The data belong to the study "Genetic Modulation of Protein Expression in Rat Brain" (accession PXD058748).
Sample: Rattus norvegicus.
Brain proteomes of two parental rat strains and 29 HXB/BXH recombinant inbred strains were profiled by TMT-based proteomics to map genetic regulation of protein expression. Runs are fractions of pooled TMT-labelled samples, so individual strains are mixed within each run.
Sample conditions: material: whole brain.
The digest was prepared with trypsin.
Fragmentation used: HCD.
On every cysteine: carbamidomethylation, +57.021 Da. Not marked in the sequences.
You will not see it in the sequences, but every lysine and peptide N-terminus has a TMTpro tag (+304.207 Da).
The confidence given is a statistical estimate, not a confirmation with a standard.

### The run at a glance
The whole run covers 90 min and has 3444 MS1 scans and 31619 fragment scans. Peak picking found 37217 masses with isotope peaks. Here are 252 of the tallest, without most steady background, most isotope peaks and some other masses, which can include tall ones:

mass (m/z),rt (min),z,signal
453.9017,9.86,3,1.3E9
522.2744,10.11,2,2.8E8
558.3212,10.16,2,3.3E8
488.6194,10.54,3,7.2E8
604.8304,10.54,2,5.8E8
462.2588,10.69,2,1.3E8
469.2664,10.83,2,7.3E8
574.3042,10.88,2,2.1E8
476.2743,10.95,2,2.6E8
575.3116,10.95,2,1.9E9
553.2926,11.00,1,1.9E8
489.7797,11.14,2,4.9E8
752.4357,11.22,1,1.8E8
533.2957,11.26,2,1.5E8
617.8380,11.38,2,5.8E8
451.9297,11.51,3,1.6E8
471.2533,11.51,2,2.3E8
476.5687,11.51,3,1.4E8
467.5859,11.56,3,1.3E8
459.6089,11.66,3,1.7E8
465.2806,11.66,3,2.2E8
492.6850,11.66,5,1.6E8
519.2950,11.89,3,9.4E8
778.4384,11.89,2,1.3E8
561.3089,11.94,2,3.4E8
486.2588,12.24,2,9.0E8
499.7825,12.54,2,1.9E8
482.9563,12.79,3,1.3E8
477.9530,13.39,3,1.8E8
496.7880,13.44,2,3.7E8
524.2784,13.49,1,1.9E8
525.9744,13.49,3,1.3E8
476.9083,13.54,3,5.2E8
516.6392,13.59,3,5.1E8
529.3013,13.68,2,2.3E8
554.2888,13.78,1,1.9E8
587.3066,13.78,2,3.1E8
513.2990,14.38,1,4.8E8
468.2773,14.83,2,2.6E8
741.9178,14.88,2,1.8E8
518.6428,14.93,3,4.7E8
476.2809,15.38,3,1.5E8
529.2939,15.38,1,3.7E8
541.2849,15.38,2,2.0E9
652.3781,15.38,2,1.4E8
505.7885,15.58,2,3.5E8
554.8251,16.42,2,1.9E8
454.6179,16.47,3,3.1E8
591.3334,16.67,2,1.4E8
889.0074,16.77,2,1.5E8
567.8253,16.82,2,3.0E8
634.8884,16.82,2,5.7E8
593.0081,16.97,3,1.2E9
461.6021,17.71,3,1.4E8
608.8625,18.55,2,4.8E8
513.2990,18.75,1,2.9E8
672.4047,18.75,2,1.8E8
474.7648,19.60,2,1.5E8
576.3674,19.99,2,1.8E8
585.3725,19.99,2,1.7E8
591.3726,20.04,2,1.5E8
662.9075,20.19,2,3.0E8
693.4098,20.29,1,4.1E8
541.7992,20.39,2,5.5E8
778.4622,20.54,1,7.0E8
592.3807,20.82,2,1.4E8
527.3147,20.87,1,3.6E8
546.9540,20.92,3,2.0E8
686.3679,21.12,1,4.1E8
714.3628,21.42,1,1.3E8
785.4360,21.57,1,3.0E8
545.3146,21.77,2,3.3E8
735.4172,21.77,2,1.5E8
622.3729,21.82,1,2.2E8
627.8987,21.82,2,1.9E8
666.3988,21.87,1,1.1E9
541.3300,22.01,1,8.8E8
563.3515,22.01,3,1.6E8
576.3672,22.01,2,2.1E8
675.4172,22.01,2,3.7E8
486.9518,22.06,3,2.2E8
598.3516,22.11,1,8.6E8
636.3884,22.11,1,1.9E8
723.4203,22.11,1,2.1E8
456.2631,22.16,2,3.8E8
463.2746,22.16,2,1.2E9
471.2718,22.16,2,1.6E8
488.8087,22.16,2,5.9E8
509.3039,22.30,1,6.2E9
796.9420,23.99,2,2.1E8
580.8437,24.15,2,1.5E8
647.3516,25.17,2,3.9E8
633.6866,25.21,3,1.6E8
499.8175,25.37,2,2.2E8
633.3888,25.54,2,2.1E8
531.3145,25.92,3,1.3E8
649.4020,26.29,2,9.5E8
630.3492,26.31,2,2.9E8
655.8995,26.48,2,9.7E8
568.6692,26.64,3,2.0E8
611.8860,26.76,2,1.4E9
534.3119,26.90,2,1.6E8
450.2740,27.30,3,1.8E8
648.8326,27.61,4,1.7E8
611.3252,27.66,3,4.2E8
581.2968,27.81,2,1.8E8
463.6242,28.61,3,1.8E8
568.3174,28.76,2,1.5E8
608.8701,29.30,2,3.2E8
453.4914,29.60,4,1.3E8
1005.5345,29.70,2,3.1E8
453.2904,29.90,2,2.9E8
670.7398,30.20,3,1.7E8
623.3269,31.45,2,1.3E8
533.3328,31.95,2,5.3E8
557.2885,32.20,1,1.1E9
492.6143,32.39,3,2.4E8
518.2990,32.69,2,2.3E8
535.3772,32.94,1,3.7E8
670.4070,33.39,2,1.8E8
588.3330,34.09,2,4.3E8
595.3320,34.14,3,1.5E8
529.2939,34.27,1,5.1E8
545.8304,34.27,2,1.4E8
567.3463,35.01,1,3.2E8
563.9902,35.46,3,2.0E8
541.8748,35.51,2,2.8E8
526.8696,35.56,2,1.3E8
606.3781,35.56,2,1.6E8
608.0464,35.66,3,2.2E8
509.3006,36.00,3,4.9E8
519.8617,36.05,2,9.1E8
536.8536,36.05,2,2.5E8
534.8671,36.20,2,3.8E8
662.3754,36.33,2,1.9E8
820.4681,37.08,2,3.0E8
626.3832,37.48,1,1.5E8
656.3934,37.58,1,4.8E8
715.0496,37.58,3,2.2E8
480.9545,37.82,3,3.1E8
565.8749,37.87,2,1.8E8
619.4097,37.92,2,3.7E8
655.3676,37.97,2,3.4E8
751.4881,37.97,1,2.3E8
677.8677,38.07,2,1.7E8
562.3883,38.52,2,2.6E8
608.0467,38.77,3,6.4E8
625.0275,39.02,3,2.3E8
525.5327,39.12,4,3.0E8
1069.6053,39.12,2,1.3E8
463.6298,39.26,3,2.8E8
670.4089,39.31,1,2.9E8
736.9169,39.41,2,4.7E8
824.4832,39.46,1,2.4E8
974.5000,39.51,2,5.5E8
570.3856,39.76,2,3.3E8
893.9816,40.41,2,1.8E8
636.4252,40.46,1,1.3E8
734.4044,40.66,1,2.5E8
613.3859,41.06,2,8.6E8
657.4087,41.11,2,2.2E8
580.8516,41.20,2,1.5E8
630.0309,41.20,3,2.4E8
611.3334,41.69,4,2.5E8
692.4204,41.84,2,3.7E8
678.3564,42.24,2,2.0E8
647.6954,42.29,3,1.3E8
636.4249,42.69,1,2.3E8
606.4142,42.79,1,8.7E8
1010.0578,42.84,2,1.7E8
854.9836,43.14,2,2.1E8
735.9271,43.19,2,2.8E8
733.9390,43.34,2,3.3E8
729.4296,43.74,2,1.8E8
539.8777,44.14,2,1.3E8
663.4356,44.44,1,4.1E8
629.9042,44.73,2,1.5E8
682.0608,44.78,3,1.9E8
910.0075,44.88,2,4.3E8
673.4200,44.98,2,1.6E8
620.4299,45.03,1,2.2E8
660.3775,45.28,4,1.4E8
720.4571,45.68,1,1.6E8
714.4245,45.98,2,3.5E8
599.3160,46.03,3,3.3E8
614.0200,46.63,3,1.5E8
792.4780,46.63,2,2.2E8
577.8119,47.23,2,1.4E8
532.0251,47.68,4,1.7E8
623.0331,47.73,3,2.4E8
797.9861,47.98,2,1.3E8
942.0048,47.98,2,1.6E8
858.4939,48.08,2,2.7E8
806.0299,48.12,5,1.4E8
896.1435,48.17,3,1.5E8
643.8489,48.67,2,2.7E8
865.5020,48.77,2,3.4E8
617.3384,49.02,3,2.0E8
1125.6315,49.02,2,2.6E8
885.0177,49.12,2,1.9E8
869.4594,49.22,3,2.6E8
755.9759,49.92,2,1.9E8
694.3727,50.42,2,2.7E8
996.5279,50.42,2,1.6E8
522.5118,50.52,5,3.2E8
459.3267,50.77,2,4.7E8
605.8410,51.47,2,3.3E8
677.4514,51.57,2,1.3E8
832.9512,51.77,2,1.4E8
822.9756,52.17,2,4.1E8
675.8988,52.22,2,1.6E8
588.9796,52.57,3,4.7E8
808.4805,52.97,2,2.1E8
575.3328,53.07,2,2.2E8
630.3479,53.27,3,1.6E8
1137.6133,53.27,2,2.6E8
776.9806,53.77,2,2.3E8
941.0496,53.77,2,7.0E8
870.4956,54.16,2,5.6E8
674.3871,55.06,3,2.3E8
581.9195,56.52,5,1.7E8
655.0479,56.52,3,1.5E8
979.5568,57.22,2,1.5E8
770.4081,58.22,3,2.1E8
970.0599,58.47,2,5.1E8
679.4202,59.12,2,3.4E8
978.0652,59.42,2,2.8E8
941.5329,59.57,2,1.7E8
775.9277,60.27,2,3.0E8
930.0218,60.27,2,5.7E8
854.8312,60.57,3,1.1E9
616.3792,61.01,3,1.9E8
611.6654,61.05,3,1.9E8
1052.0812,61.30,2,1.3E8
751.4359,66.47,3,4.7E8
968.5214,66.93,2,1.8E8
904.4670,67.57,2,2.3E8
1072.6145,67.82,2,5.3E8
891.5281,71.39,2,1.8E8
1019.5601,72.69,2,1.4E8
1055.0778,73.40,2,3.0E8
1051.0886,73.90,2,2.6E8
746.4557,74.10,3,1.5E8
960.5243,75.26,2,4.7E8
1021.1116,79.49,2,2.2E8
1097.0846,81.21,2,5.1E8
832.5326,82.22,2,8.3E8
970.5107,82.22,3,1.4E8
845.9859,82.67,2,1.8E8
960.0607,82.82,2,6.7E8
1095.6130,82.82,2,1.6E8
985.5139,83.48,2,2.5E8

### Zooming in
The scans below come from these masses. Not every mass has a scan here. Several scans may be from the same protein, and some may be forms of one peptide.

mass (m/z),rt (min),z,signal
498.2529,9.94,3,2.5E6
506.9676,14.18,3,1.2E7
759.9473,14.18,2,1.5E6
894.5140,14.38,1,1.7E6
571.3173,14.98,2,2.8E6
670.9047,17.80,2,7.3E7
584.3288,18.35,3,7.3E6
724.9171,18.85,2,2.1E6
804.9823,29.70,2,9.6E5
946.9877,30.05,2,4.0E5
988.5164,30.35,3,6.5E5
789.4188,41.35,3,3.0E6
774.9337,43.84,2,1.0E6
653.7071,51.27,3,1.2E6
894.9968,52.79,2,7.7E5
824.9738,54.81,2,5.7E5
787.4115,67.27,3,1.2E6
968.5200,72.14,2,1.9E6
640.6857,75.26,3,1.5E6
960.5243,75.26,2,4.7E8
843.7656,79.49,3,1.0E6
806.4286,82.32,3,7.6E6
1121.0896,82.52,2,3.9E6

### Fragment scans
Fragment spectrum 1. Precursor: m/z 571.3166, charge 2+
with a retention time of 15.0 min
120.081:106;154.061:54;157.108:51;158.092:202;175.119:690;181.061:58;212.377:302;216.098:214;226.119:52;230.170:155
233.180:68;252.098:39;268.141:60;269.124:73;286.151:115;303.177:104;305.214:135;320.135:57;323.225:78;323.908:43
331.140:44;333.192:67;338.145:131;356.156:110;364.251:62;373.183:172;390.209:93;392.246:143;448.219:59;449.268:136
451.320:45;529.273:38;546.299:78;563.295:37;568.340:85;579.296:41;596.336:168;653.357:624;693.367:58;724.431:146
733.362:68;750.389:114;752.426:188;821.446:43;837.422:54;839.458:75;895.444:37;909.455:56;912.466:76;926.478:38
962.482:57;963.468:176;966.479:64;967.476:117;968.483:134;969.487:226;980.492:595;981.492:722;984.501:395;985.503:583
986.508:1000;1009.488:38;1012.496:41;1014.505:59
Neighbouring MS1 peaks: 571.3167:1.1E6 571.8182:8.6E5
Peptide call: SGFGVSQR [99%]
Source protein: Junctophilin (Jph3, D3ZWH2)
Ions assigned: 120.081: Imm-F, 157.108: y1-H2O, 158.092: y1-NH3, 175.119: y1, 286.151: y2-NH3, 303.177: y2, 305.214: intact tag, 364.251: a1, 373.183: y3-NH3, 390.209: y3, 392.246: b1, 449.268: b2, 529.273: y5-NH3, 546.299: y5, 568.340: a3, 596.336: b3, 653.357: b4, 693.367: y6, 724.431: a5, 733.362: y7-NH3, 750.389: y7, 752.426: b5, 821.446: b6-H2O, 839.458: b6

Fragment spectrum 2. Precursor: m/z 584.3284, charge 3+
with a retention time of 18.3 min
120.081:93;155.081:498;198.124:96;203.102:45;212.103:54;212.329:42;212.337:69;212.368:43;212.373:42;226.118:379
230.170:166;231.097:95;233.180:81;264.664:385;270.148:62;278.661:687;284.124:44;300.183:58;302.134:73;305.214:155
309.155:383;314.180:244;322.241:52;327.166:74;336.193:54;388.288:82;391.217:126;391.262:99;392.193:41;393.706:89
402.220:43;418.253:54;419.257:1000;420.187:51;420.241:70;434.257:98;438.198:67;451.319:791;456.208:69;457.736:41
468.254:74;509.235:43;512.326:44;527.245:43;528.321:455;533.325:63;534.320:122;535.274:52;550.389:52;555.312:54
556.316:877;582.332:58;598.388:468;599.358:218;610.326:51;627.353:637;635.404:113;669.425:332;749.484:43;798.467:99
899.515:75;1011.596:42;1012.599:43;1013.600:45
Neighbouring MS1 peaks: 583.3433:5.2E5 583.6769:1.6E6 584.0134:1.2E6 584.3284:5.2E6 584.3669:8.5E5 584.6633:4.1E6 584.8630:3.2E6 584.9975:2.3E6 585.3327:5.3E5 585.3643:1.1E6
Peptide call: NHAPGATEAFK [99%]
Source protein: DnaJ (Hsp40) homolog, subfamily B, member 12 (Dnajb12, Q5FVC4)
Ions assigned: 120.081: Imm-F, 155.081: internal PG, 203.102: internal TE-CO, 226.118: internal APG, 231.097: internal TE, 270.148: b2-NH3^2, 278.661: b2^2, 284.124: internal ATE-H2O, 302.134: internal ATE, 305.214: intact tag, 314.180: b3^2, 327.166: internal PGAT, 391.217: b5^2, 391.262: a1, 419.257: b1, 451.319: y1, 456.208: internal PGATE, 468.254: b7-H2O^2, 527.245: internal PGATEA, 528.321: a2, 556.316: b2, 598.388: y2, 599.358: a3, 610.326: b3-NH3, 627.353: b3, 669.425: y3, 798.467: y4, 899.515: y5

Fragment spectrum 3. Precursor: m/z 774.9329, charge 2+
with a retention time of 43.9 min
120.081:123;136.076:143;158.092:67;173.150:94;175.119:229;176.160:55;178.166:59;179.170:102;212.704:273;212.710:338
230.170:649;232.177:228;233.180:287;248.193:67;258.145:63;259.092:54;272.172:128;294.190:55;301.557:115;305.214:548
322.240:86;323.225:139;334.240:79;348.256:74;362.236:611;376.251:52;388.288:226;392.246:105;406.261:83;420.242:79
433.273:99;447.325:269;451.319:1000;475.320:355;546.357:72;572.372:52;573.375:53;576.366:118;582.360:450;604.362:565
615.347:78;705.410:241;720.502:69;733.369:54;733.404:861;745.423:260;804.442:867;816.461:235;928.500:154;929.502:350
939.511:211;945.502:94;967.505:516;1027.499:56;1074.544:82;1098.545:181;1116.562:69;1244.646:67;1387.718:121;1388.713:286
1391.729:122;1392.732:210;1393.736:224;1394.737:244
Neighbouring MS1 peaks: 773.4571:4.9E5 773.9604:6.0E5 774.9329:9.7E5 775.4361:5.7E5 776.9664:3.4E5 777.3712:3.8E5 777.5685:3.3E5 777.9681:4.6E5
Peptide call: GLEEAYMK [99%]
Source protein: CD99 antigen-like protein 2 (Cd99l4, A0ABK0LJB7)
Ions assigned: 136.076: Imm-Y, 259.092: internal EE, 305.214: intact tag, 334.240: a1, 362.236: b1, 447.325: a2, 451.319: y1, 475.320: b2, 576.366: a3, 582.360: y2, 604.362: b3, 705.410: a4, 733.404: b4, 745.423: y3, 804.442: b5, 816.461: y4, 939.511: a6, 945.502: y5, 967.505: b6, 1074.544: y6, 1098.545: b7

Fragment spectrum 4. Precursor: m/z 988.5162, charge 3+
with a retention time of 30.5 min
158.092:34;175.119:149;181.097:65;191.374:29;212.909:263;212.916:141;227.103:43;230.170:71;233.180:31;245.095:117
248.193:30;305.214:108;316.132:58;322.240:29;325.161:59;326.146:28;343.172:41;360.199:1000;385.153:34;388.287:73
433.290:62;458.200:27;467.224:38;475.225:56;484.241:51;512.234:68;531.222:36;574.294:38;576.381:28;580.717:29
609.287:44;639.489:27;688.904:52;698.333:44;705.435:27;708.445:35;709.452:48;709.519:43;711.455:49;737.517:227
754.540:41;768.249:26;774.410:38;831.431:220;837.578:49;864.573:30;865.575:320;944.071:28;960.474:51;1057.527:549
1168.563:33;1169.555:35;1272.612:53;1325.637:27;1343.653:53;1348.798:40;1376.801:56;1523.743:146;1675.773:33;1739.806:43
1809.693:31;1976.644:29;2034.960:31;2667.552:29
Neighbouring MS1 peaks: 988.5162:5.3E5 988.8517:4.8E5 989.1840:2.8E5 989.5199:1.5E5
Peptide call: KQPPTSEPM(+15.99)ASQPEGSLVDGQR [99%]
Source protein: Spectrin beta chain, non-erythrocytic 2 (Sptbn2, Q9QWN8)
Ions assigned: 158.092: y1-NH3, 175.119: y1, 227.103: internal EP, 245.095: internal PM(+15.99), 305.214: intact tag, 316.132: internal PM(+15.99)A, 343.172: y3-NH3, 360.199: y3, 433.290: b2^2, 458.200: y4-NH3, 475.225: y4, 484.241: internal PEGSL, 512.234: internal PPTSE, 531.222: internal PM(+15.99)ASQ, 574.294: y5, 609.287: internal PPTSEP, 688.904: b7^2, 709.519: a1, 737.517: b1, 774.410: y7, 831.431: y8, 837.578: a2, 865.575: b2, 960.474: y9, 1057.527: y10, 1168.563: y11-NH3, 1272.612: y12, 1325.637: y13-H2O, 1343.653: y13, 1348.798: a7, 1376.801: b7, 1523.743: y15-CH4SO, 2034.960: y20-CH4SO

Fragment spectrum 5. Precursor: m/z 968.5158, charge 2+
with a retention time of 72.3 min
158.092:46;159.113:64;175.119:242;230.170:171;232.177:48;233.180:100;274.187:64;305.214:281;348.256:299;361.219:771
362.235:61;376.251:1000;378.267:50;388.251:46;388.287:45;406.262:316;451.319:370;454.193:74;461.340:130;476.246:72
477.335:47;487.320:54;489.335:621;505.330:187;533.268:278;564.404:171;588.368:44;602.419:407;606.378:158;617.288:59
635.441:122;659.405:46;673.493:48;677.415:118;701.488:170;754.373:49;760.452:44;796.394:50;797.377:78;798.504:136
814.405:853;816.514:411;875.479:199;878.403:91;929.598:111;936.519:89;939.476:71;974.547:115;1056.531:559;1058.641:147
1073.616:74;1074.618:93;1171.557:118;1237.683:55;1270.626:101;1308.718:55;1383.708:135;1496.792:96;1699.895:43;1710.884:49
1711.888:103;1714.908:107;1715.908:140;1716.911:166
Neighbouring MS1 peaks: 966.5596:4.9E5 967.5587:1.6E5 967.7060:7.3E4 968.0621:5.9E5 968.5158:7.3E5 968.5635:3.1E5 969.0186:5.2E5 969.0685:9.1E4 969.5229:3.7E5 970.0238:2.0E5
Peptide call: AILVDLEPGTM(+15.99)DSVR [90%]
Source protein: Tubulin beta-3 chain (Tubb3, Q4QRB4) (or a close relative)
Ions assigned: 158.092: y1-NH3, 175.119: y1, 274.187: y2, 305.214: intact tag, 348.256: a1, 361.219: y3, 376.251: b1, 461.340: a2, 476.246: y4, 489.335: b2, 602.419: b3, 673.493: a4, 701.488: b4, 798.504: b5-H2O, 814.405: y8-CH4SO, 816.514: b5, 878.403: y8, 929.598: b6, 936.519: parent-CH4SO^2, 1056.531: y10-CH4SO, 1058.641: b7, 1171.557: y11-CH4SO, 1270.626: y12-CH4SO, 1383.708: y13-CH4SO, 1496.792: y14-CH4SO
Probable second peptide in the scan: TVTAM(+15.99)DVVYALK (2+, m/z 968.06): 451.319: y1, 505.330: b2, 564.404: y2, 606.378: b3, 635.441: y3, 677.415: b4, 939.476: b6

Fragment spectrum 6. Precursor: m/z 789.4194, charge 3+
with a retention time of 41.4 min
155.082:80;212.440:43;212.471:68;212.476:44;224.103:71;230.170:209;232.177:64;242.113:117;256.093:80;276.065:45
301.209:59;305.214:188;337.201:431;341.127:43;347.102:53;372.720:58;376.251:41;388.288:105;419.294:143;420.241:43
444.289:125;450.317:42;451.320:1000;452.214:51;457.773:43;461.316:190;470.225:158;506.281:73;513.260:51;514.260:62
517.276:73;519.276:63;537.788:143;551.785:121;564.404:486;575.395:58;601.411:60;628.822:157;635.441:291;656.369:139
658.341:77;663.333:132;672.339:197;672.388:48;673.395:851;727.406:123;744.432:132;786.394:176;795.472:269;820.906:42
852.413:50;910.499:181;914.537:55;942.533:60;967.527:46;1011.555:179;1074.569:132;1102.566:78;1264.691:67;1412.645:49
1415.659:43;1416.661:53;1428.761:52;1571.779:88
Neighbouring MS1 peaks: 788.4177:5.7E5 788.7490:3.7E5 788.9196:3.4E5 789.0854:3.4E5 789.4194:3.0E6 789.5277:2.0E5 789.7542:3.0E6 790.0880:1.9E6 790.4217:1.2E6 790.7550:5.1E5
Peptide call: RPDAPTCPGSLDCALK [99%]
Source protein: Neural proliferation differentiation and control protein 1 (Npdc1, F7EWX9)
Ions assigned: 155.082: internal PG, 224.103: internal PGS-H2O, 242.113: internal PGS, 276.065: internal DC, 305.214: intact tag, 337.201: b3^2, 347.102: internal DCA, 372.720: b4^2, 451.320: y1, 461.316: b1, 470.225: internal PGSLD, 551.785: b7^2, 564.404: y2, 628.822: b9^2, 635.441: y3, 656.369: b3-NH3, 663.333: b10-H2O^2, 672.339: b10^2, 673.395: b3, 727.406: b4-NH3, 744.432: b4, 786.394: b12^2, 795.472: y4, 910.499: y5, 914.537: a6, 942.533: b6, 1074.569: a7, 1102.566: b7, 1264.691: y9, 1571.779: b12

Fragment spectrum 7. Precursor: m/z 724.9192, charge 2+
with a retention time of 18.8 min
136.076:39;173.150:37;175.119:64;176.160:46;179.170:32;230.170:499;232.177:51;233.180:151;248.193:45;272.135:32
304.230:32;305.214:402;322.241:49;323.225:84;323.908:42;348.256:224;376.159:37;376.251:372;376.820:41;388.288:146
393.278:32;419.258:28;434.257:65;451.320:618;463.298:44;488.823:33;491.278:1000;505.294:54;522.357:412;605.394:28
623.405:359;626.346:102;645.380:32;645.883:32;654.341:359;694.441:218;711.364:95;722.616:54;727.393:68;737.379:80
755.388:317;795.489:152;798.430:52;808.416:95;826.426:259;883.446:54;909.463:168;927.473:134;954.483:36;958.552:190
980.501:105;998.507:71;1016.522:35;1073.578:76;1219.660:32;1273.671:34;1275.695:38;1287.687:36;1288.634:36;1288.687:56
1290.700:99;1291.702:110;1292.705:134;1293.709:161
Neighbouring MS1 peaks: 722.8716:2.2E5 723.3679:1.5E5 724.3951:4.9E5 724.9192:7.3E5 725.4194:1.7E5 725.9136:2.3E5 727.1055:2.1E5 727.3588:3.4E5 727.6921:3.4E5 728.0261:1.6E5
Peptide call: ADYTATAK [90%]
Source protein: Neural proliferation differentiation and control protein 1 (Npdc1, F7EWX9)
Ions assigned: 136.076: Imm-Y, 305.214: intact tag, 348.256: a1, 376.251: b1, 451.320: y1, 491.278: b2, 522.357: y2, 605.394: y3-H2O, 623.405: y3, 626.346: a3, 654.341: b3, 694.441: y4, 727.393: a4, 737.379: b4-H2O, 755.388: b4, 795.489: y5, 798.430: a5, 808.416: b5-H2O, 826.426: b5, 909.463: b6-H2O, 927.473: b6, 958.552: y6, 980.501: b7-H2O, 998.507: b7, 1073.578: y7

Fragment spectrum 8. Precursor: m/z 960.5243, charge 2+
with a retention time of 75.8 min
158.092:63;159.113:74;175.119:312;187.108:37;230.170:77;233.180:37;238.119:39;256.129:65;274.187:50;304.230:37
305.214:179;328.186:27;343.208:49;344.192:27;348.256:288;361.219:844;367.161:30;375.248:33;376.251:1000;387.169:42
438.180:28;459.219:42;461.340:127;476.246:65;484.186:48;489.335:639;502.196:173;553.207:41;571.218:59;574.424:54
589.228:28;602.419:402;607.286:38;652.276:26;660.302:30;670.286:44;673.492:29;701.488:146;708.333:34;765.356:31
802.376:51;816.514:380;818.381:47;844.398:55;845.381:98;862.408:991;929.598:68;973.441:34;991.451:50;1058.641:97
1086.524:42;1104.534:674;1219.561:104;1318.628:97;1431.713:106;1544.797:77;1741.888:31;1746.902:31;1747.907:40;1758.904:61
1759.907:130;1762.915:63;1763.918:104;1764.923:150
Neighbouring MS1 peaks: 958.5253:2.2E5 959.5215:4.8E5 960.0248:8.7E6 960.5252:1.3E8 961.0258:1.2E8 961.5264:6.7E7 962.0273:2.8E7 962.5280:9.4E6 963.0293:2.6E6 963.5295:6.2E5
Against scan 5, the neutral mass is about 15.98 Da lighter. The peaks in common include that scan's b4, b5, b6, b7, y1, y2, y3 and y4. Shifted by that mass: that scan's y8 to 862.408.
Peptide call: AILVDLEPGTMDSVR [99%]
Source protein: Tubulin beta-3 chain (Tubb3, Q4QRB4) (or a close relative)
Ions assigned: 158.092: y1-NH3, 159.113: internal SV-CO, 175.119: y1, 187.108: internal SV, 238.119: internal PGT-H2O, 256.129: internal PGT, 274.187: y2, 305.214: intact tag, 328.186: internal LVD, 343.208: y3-H2O, 344.192: y3-NH3, 348.256: a1, 361.219: y3, 376.251: b1, 387.169: internal PGTM, 459.219: y4-NH3, 461.340: a2, 476.246: y4, 489.335: b2, 502.196: internal PGTMD, 574.424: a3, 589.228: internal PGTMDS, 602.419: b3, 607.286: y5, 673.492: a4, 701.488: b4, 708.333: y6, 765.356: y7, 816.514: b5, 844.398: y8-H2O, 845.381: y8-NH3, 862.408: y8, 929.598: b6, 973.441: y9-H2O, 991.451: y9, 1058.641: b7, 1086.524: y10-H2O, 1104.534: y10, 1219.561: y11, 1318.628: y12, 1431.713: y13, 1544.797: y14

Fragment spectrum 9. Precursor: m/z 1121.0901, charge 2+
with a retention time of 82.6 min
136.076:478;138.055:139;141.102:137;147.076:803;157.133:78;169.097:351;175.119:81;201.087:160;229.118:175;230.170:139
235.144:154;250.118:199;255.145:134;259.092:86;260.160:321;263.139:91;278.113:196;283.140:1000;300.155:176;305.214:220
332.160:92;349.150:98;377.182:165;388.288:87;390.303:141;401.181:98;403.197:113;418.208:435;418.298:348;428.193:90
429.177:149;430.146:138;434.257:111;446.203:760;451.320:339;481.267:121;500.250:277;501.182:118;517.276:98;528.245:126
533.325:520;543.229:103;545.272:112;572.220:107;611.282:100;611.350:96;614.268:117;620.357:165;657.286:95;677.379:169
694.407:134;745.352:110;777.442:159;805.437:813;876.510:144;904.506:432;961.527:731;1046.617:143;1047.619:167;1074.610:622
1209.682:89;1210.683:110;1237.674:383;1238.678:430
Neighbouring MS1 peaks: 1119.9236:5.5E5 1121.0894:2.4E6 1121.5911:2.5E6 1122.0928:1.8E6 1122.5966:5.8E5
Peptide call: LDSGQVGLYPANYVEAIQ [99%]
Source protein: Protein kinase C and casein kinase substrate in neurons 2 protein (Pacsin2, Q9QY17)
Ions assigned: 136.076: Imm-Y, 147.076: y1, 260.160: y2, 283.140: internal PAN, 300.155: internal VEA, 305.214: intact tag, 332.160: internal YPA, 349.150: internal ANY, 377.182: internal NYV, 390.303: a1, 418.298: b1, 446.203: internal YPAN, 533.325: b2, 545.272: internal PANYV, 620.357: b3, 677.379: b4, 777.442: a5, 805.437: b5, 876.510: a6, 904.506: b6, 961.527: b7, 1046.617: a8, 1047.619: a8 M+1, 1074.610: b8, 1209.682: a9, 1210.683: a9 M+1, 1237.674: b9, 1238.678: b9 M+1

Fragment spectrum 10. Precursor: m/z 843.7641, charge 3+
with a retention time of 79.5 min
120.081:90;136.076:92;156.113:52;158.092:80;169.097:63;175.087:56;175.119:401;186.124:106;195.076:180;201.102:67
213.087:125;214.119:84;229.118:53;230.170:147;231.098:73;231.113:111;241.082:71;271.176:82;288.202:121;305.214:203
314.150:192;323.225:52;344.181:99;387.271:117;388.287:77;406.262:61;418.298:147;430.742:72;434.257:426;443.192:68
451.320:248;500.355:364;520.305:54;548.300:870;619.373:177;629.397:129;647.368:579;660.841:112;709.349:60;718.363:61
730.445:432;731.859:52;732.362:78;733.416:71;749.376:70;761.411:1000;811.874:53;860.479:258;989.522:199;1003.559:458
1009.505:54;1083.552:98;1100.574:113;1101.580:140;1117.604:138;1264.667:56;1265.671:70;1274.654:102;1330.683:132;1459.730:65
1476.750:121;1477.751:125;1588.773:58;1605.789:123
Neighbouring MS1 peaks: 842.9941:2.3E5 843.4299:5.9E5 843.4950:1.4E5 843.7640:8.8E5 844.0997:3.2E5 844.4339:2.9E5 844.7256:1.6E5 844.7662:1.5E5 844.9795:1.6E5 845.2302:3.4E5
Peptide call: ENVNVEEM(+15.99)FNCITELVLR [90%]
Source protein: Ras-related protein Rab-35 (Rab35, Q5U316)
Ions assigned: 120.081: Imm-F, 158.092: y1-NH3, 175.119: y1, 186.124: internal NV-CO, 213.087: internal TE-H2O, 214.119: internal NV, 229.118: internal VE, 231.098: internal TE, 271.176: y2-NH3, 288.202: y2, 305.214: intact tag, 344.181: internal ITE, 387.271: y3, 406.262: a1, 434.257: b1, 500.355: y4, 520.305: a2, 548.300: b2, 619.373: a3, 629.397: y5, 647.368: b3, 730.445: y6, 733.416: a4, 761.411: b4, 860.479: b5, 989.522: b6, 1003.559: y8, 1117.604: y9, 1264.667: y10, 1265.671: y10 M+1, 1476.750: y12-CH4SO, 1477.751: y12-CH4SO M+1, 1605.789: y13-CH4SO

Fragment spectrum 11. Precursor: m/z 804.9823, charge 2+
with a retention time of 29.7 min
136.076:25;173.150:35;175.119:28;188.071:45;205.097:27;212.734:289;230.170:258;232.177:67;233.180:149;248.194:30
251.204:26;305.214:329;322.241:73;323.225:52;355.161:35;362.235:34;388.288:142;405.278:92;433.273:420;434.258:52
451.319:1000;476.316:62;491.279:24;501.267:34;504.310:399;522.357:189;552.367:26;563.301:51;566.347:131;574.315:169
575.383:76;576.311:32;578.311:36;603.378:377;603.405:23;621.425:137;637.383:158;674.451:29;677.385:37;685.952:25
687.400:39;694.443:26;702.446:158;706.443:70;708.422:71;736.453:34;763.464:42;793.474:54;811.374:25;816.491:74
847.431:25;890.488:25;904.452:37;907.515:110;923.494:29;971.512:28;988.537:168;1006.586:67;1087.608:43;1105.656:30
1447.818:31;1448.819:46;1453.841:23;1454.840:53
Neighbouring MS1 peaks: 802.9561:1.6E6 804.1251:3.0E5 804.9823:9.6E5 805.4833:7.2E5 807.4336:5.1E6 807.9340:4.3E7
Peptide call: QAVVNGDVAK [99%]
Source protein: RCG34143 (Krt222, A6HIX3)
Ions assigned: 305.214: intact tag, 405.278: a1, 433.273: b1, 451.319: y1, 476.316: a2, 504.310: b2, 522.357: y2, 575.383: a3, 603.378: b3, 621.425: y3, 674.451: a4, 702.446: b4, 736.453: y4, 793.474: y5, 816.491: b5, 890.488: y6-NH3, 907.515: y6, 971.512: b7-NH3, 988.537: b7, 1006.586: y7, 1087.608: b8, 1105.656: y8

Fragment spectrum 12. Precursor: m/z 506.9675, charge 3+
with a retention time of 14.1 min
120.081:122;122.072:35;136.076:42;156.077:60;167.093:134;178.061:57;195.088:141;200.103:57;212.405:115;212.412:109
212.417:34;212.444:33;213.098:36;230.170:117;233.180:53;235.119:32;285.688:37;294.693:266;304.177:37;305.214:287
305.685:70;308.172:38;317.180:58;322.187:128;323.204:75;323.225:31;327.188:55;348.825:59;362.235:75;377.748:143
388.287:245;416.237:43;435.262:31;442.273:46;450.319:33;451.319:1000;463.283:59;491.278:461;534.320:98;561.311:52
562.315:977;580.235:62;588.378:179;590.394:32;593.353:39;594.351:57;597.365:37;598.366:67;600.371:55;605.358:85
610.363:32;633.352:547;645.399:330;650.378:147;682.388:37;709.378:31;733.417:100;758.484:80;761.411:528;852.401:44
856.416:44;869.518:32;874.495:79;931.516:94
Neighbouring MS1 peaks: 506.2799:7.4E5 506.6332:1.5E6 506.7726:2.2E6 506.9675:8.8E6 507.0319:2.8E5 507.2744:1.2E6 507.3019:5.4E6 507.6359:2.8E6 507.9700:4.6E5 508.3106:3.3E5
Peptide call: GEAAQLGHK [99%]
Source protein: Talin 2 (Tln2, D3ZA84)
Ions assigned: 167.093: internal GH-CO, 195.088: internal GH, 200.103: internal AQ, 294.693: y2^2, 305.214: intact tag, 308.172: internal LGH, 323.204: y3^2, 362.235: b1, 435.262: y5-NH3^2, 451.319: y1, 463.283: a2, 491.278: b2, 534.320: a3, 562.315: b3, 588.378: y2, 605.358: a4, 633.352: b4, 645.399: y3, 733.417: a5, 758.484: y4, 761.411: b5, 869.518: y5-NH3, 874.495: b6, 931.516: b7

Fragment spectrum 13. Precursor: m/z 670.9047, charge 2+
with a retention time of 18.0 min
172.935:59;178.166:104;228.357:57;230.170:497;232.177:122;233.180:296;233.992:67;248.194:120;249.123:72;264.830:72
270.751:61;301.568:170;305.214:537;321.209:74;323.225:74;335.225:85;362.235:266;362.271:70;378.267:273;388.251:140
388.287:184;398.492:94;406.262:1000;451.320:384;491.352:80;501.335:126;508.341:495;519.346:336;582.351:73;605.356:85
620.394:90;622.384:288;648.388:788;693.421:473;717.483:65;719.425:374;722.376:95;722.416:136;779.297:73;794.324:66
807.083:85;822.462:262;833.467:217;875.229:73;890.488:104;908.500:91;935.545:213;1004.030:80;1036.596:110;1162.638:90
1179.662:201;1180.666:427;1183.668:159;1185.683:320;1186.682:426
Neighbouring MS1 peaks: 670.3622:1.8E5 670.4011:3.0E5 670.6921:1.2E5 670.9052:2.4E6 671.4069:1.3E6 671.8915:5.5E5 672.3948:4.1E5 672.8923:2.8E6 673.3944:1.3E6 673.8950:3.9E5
Peptide call: TIEANGK [99%]
Source protein: Dihydropyrimidinase-related protein 3 (Dpysl3, Q62952)
Ions assigned: 305.214: intact tag, 378.267: a1, 406.262: b1, 451.320: y1, 491.352: a2, 501.335: b2-H2O, 508.341: y2, 519.346: b2, 605.356: y3-NH3, 620.394: a3, 622.384: y3, 648.388: b3, 693.421: y4, 719.425: b4, 822.462: y5, 833.467: b5, 890.488: b6, 935.545: y6

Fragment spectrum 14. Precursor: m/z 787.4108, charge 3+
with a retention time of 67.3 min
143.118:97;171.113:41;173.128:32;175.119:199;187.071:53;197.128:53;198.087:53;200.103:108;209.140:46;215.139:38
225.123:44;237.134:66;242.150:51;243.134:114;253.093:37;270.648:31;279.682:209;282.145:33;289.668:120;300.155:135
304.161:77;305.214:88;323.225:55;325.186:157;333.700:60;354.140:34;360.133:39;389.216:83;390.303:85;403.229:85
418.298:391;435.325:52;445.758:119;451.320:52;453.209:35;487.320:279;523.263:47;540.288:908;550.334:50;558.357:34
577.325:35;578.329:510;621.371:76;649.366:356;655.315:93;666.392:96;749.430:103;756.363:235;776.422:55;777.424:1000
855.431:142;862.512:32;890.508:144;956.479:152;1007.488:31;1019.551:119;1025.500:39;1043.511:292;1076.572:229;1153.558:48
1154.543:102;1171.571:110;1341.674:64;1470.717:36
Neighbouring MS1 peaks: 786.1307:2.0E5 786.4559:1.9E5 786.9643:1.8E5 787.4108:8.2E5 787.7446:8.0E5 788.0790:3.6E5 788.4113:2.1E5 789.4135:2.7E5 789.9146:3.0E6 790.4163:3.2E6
Peptide call: LCAQLEGLQSTVTDHVER [99%]
Source protein: Enhancer of mRNA-decapping protein 4 (Edc4, Q3ZAV8)
Ions assigned: 143.118: internal GL-CO, 171.113: internal GL, 175.119: y1, 187.071: internal EG, 200.103: internal AQ, 209.140: internal HV-CO, 215.139: internal LE-CO, 225.123: internal LE-H2O, 237.134: internal HV, 242.150: internal QL, 243.134: internal LE, 253.093: internal DH, 270.648: y4^2, 282.145: internal LEG-H2O, 300.155: internal LEG, 304.161: y2, 305.214: intact tag, 354.140: internal TDH, 360.133: internal CAQ, 390.303: a1, 403.229: y3, 418.298: b1, 453.209: internal VTDH, 523.263: y4-NH3, 540.288: y4, 550.334: a2, 578.329: b2, 621.371: a3, 649.366: b3, 655.315: y5, 749.430: a4, 756.363: y6, 777.424: b4, 855.431: y7, 862.512: a5, 890.508: b5, 956.479: y8, 1019.551: b6, 1025.500: y9-H2O, 1043.511: y9, 1076.572: b7, 1153.558: y10-H2O, 1154.543: y10-NH3, 1171.571: y10, 1341.674: y12, 1470.717: y13

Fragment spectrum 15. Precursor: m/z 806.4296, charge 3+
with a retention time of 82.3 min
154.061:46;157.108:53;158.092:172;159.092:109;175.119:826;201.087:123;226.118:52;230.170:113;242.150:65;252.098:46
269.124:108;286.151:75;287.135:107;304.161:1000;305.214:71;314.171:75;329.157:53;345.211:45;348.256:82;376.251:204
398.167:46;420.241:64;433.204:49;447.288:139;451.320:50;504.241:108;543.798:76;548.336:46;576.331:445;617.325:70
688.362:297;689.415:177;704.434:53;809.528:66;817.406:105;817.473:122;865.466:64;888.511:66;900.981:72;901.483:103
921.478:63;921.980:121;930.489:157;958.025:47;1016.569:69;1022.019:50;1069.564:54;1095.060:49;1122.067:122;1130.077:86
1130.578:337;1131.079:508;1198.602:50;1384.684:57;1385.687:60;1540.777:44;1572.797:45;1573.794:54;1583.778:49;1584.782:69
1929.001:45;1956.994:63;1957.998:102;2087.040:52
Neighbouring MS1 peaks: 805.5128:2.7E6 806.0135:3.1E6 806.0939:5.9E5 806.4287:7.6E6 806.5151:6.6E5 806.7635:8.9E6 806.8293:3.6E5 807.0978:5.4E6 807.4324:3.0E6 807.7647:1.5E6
Peptide call: AAELQAQWERLEALAEER [99%]
Source protein: Spectrin beta chain, non-erythrocytic 2 (Sptbn2, Q9QWN8)
Ions assigned: 157.108: y1-H2O, 158.092: y1-NH3, 159.092: Imm-W, 175.119: y1, 201.087: internal AE, 242.150: internal LQ, 286.151: y2-H2O, 287.135: y2-NH3, 304.161: y2, 305.214: intact tag, 314.171: internal AEL, 348.256: a1, 376.251: b1, 433.204: y3, 447.288: b2, 504.241: y4, 543.798: y9^2, 548.336: a3, 576.331: b3, 617.325: y5, 688.362: y6, 689.415: b4, 817.406: y7, 817.473: b5, 865.466: b12^2, 888.511: b6, 900.981: b13^2, 901.483: b13^2 M+1, 921.478: y15^2, 921.980: y15^2 M+1, 930.489: y8, 1016.569: b7, 1069.564: y9-NH3, 1198.602: y10-NH3, 1384.684: y11-NH3, 1385.687: y11-NH3 M+1, 1583.778: y13-NH3, 1584.782: y13-NH3 M+1

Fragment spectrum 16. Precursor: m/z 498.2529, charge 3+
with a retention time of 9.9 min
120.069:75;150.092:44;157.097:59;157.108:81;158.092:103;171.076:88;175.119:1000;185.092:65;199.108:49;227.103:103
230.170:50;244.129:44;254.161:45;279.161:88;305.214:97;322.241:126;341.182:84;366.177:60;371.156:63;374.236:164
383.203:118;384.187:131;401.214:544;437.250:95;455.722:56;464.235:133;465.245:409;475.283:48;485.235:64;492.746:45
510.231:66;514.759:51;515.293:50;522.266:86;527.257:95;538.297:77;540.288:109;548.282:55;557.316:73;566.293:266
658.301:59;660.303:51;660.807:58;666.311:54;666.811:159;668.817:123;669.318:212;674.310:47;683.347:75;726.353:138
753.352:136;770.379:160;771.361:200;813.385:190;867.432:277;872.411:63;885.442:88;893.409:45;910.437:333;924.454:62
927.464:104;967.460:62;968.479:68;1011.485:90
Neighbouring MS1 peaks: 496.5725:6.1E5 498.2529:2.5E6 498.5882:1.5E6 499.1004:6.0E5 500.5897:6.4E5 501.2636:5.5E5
Peptide call: CTPSGERPER [99%]
Source protein: MAP7 domain-containing protein 1 (Map7d1, A0A8I5ZM56)
Ions assigned: 157.097: internal PS-CO, 157.108: y1-H2O, 158.092: y1-NH3, 175.119: y1, 185.092: internal PS, 199.108: internal TP, 227.103: internal PE, 254.161: internal RP, 279.161: y4^2, 305.214: intact tag, 371.156: internal PSGE, 383.203: y3-H2O, 384.187: y3-NH3, 401.214: y3, 437.250: a1, 455.722: y8-NH3^2, 464.235: y8^2, 465.245: b1, 514.759: y9^2, 527.257: internal PSGER, 538.297: a2, 540.288: y4-NH3, 548.282: b2-H2O, 557.316: y4, 566.293: b2, 726.353: y6-NH3, 813.385: y7-NH3, 910.437: y8-NH3, 927.464: y8, 1011.485: y9-NH3

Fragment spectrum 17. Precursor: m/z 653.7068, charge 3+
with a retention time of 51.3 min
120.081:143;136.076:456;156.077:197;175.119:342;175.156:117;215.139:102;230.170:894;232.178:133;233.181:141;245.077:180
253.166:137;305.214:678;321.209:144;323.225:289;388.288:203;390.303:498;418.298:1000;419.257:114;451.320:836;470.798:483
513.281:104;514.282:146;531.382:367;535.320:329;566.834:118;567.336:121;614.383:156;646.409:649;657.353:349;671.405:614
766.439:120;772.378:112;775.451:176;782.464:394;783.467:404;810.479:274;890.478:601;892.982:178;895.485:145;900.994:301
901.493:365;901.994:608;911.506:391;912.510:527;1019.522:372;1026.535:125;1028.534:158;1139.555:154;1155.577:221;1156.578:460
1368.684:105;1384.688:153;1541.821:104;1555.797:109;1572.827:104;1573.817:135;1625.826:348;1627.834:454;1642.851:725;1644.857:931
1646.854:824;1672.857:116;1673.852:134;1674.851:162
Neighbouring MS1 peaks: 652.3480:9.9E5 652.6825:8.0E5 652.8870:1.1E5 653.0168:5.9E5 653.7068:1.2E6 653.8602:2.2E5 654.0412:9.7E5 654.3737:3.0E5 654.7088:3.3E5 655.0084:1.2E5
Peptide call: LLDEDEIRGYK [99%]
Source protein: 17S U2 SnRNP complex component HTATSF1 (Htatsf1, A6KSQ2)
Ions assigned: 136.076: Imm-Y, 305.214: intact tag, 390.303: a1, 418.298: b1, 451.320: y1, 470.798: y5^2, 531.382: b2, 535.320: y6^2, 614.383: y2, 646.409: b3, 657.353: y8^2, 671.405: y3, 775.451: b4, 810.479: y4-NH3, 890.478: b5, 1019.522: b6, 1541.821: y10

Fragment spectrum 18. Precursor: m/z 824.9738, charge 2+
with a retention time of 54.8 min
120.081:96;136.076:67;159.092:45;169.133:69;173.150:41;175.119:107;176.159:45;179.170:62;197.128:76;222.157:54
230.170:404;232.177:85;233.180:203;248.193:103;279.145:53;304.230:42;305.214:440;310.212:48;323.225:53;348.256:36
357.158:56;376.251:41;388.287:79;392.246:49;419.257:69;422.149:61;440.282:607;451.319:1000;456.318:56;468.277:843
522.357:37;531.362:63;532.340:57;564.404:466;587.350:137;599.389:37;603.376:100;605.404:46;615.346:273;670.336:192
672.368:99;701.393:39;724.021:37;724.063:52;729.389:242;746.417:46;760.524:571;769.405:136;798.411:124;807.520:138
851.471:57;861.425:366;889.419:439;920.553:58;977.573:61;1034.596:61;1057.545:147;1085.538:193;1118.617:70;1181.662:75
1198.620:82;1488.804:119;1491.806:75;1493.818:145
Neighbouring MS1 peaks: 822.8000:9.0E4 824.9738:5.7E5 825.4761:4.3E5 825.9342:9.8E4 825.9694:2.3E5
Peptide call: YFGGCPVIK [99%]
Source protein: ATP-dependent RNA helicase DHX30 (Dhx30, Q5BJS0)
Ions assigned: 120.081: Imm-F, 136.076: Imm-Y, 169.133: internal PV-CO, 197.128: internal PV, 305.214: intact tag, 310.212: internal PVI, 357.158: internal CPV, 422.149: internal FGGC, 440.282: a1, 451.319: y1, 468.277: b1, 564.404: y2, 587.350: a2, 615.346: b2, 672.368: b3, 701.393: a4, 729.389: b4, 760.524: y4, 861.425: a5, 889.419: b5, 920.553: y5, 977.573: y6, 1034.596: y7, 1057.545: a7, 1085.538: b7, 1181.662: y8, 1198.620: b8

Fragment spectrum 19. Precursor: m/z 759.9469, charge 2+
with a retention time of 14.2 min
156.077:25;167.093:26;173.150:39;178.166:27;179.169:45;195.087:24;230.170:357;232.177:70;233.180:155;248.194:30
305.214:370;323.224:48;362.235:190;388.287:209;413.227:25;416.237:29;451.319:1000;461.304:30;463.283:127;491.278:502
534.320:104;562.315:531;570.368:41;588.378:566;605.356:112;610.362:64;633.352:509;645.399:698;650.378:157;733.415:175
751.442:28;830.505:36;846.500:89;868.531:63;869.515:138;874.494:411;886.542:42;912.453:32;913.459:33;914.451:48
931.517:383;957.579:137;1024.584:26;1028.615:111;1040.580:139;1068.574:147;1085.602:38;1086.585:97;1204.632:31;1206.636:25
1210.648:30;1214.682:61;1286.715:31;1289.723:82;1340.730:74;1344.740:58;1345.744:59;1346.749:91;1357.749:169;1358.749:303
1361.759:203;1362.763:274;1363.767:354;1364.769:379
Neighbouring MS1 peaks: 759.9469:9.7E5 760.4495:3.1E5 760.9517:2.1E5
The same neutral mass as scan 12, in a different charge state and at about the same time. Recurring here: that scan's b2, b3, b4, b6, b7, y1, y2 and y3.
Peptide call: GEAAQLGHK [99%]
Source protein: Talin 2 (Tln2, D3ZA84)
Ions assigned: 167.093: internal GH-CO, 195.087: internal GH, 305.214: intact tag, 362.235: b1, 451.319: y1, 463.283: a2, 491.278: b2, 534.320: a3, 562.315: b3, 570.368: y2-H2O, 588.378: y2, 605.356: a4, 633.352: b4, 645.399: y3, 846.500: a6, 869.515: y5-NH3, 874.494: b6, 886.542: y5, 931.517: b7, 957.579: y6, 1028.615: y7, 1040.580: a8, 1068.574: b8

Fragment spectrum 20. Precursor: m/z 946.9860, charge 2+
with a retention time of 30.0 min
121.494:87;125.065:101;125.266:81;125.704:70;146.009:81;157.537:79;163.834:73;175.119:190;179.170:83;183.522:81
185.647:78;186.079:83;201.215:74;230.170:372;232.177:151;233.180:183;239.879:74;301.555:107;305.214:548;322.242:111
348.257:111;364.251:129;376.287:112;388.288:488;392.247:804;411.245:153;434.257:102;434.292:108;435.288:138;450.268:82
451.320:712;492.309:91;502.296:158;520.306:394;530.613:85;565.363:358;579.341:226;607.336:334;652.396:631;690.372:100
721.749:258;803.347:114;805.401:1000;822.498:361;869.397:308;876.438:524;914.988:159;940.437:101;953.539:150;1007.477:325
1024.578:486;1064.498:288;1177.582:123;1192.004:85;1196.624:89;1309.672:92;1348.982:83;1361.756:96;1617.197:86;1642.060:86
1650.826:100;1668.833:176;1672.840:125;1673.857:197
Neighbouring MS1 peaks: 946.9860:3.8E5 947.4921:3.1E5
Peptide call: SQSM(+15.99)DAMGLSNK [99%]
Source protein: Rap1 GTPase-activating protein (Rap1gap, A0A8I5ZN32)
Ions assigned: 305.214: intact tag, 364.251: a1, 392.247: b1, 434.292: y1-NH3, 451.320: y1, 492.309: a2, 502.296: b2-H2O, 520.306: b2, 565.363: y2, 579.341: a3, 607.336: b3, 652.396: y3, 690.372: b4-CH4SO, 805.401: b5-CH4SO, 822.498: y5, 869.397: b5, 876.438: b6-CH4SO, 914.988: parent-CH4SO^2, 940.437: b6, 953.539: y6, 1007.477: b7-CH4SO, 1024.578: y7, 1064.498: b8-CH4SO, 1177.582: b9-CH4SO, 1309.672: y10-CH4SO

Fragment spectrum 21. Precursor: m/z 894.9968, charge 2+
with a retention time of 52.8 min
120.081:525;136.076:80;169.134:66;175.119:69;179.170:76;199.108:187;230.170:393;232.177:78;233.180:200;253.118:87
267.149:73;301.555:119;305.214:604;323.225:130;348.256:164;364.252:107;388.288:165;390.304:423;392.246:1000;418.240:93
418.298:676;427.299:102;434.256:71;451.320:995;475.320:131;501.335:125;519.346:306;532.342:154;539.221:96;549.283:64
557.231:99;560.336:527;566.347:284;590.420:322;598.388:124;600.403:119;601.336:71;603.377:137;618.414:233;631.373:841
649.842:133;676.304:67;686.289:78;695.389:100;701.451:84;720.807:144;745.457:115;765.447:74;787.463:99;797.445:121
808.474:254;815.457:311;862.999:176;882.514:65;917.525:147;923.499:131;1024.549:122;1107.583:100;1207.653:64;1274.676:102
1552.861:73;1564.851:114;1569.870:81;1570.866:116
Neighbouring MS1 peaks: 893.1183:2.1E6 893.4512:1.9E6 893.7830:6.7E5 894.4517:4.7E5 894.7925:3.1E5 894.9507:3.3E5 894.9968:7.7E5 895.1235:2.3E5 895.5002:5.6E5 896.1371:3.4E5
Peptide call: LTVM(+15.99)TDLEDK [99%]
Source protein: Lman2 protein (Lman2, B0BNG3)
Ions assigned: 305.214: intact tag, 390.304: a1, 418.298: b1, 451.320: y1, 501.335: b2-H2O, 519.346: b2, 566.347: y2, 590.420: a3, 600.403: b3-H2O, 618.414: b3, 695.389: y3, 701.451: b4-CH4SO, 765.447: b4, 808.474: y4, 862.999: parent-CH4SO^2, 917.525: b6-CH4SO, 923.499: y5, 1024.549: y6, 1107.583: y7-CH4SO, 1274.676: b9-CH4SO

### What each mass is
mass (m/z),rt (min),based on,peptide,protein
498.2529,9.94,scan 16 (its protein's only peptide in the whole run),CTPSGERPER,Map7d1 (rests on one peptide)
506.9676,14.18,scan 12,GEAAQLGHK,Tln2
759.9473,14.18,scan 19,GEAAQLGHK,Tln2
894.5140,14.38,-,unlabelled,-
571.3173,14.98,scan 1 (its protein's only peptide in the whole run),SGFGVSQR,Jph3 (rests on one peptide)
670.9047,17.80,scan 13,TIEANGK,Dpysl3
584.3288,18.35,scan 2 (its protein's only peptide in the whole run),NHAPGATEAFK,Dnajb12 (rests on one peptide)
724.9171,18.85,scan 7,ADYTATAK,Npdc1
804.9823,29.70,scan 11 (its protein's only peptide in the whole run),QAVVNGDVAK,Krt222 (rests on one peptide)
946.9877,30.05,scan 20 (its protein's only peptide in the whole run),SQSM(+15.99)DAMGLSNK,Rap1gap (rests on one peptide)
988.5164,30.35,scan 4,KQPPTSEPM(+15.99)ASQPEGSLVDGQR,Sptbn2
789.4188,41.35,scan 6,RPDAPTCPGSLDCALK,Npdc1
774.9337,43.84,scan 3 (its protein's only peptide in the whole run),GLEEAYMK,Cd99l4 (rests on one peptide)
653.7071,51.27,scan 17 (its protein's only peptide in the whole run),LLDEDEIRGYK,Htatsf1 (rests on one peptide)
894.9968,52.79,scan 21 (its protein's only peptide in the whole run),LTVM(+15.99)TDLEDK,Lman2 (rests on one peptide)
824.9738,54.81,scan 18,YFGGCPVIK,Dhx30
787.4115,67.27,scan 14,LCAQLEGLQSTVTDHVER,Edc4
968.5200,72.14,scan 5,AILVDLEPGTM(+15.99)DSVR,Tubb3 (or a close relative)
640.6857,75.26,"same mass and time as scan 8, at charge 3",AILVDLEPGTMDSVR,Tubb3 (or a close relative)
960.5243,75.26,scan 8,AILVDLEPGTMDSVR,Tubb3 (or a close relative)
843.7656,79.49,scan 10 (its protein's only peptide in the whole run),ENVNVEEM(+15.99)FNCITELVLR,Rab35 (rests on one peptide)
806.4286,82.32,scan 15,AAELQAQWERLEALAEER,Sptbn2
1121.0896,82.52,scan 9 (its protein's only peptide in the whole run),LDSGQVGLYPANYVEAIQ,Pacsin2 (rests on one peptide)

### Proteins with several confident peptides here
- Scans 4 and 15: 2 peptides of Spectrin beta chain, non-erythrocytic 2 (Sptbn2, Q9QWN8). These scans cover residues 722-739 and 2096-2117 of its 2388 residues.
- Scans 6 and 7: 2 peptides of Neural proliferation differentiation and control protein 1 (Npdc1, F7EWX9). These scans cover residues 36-51 and 224-231 of its 373 residues.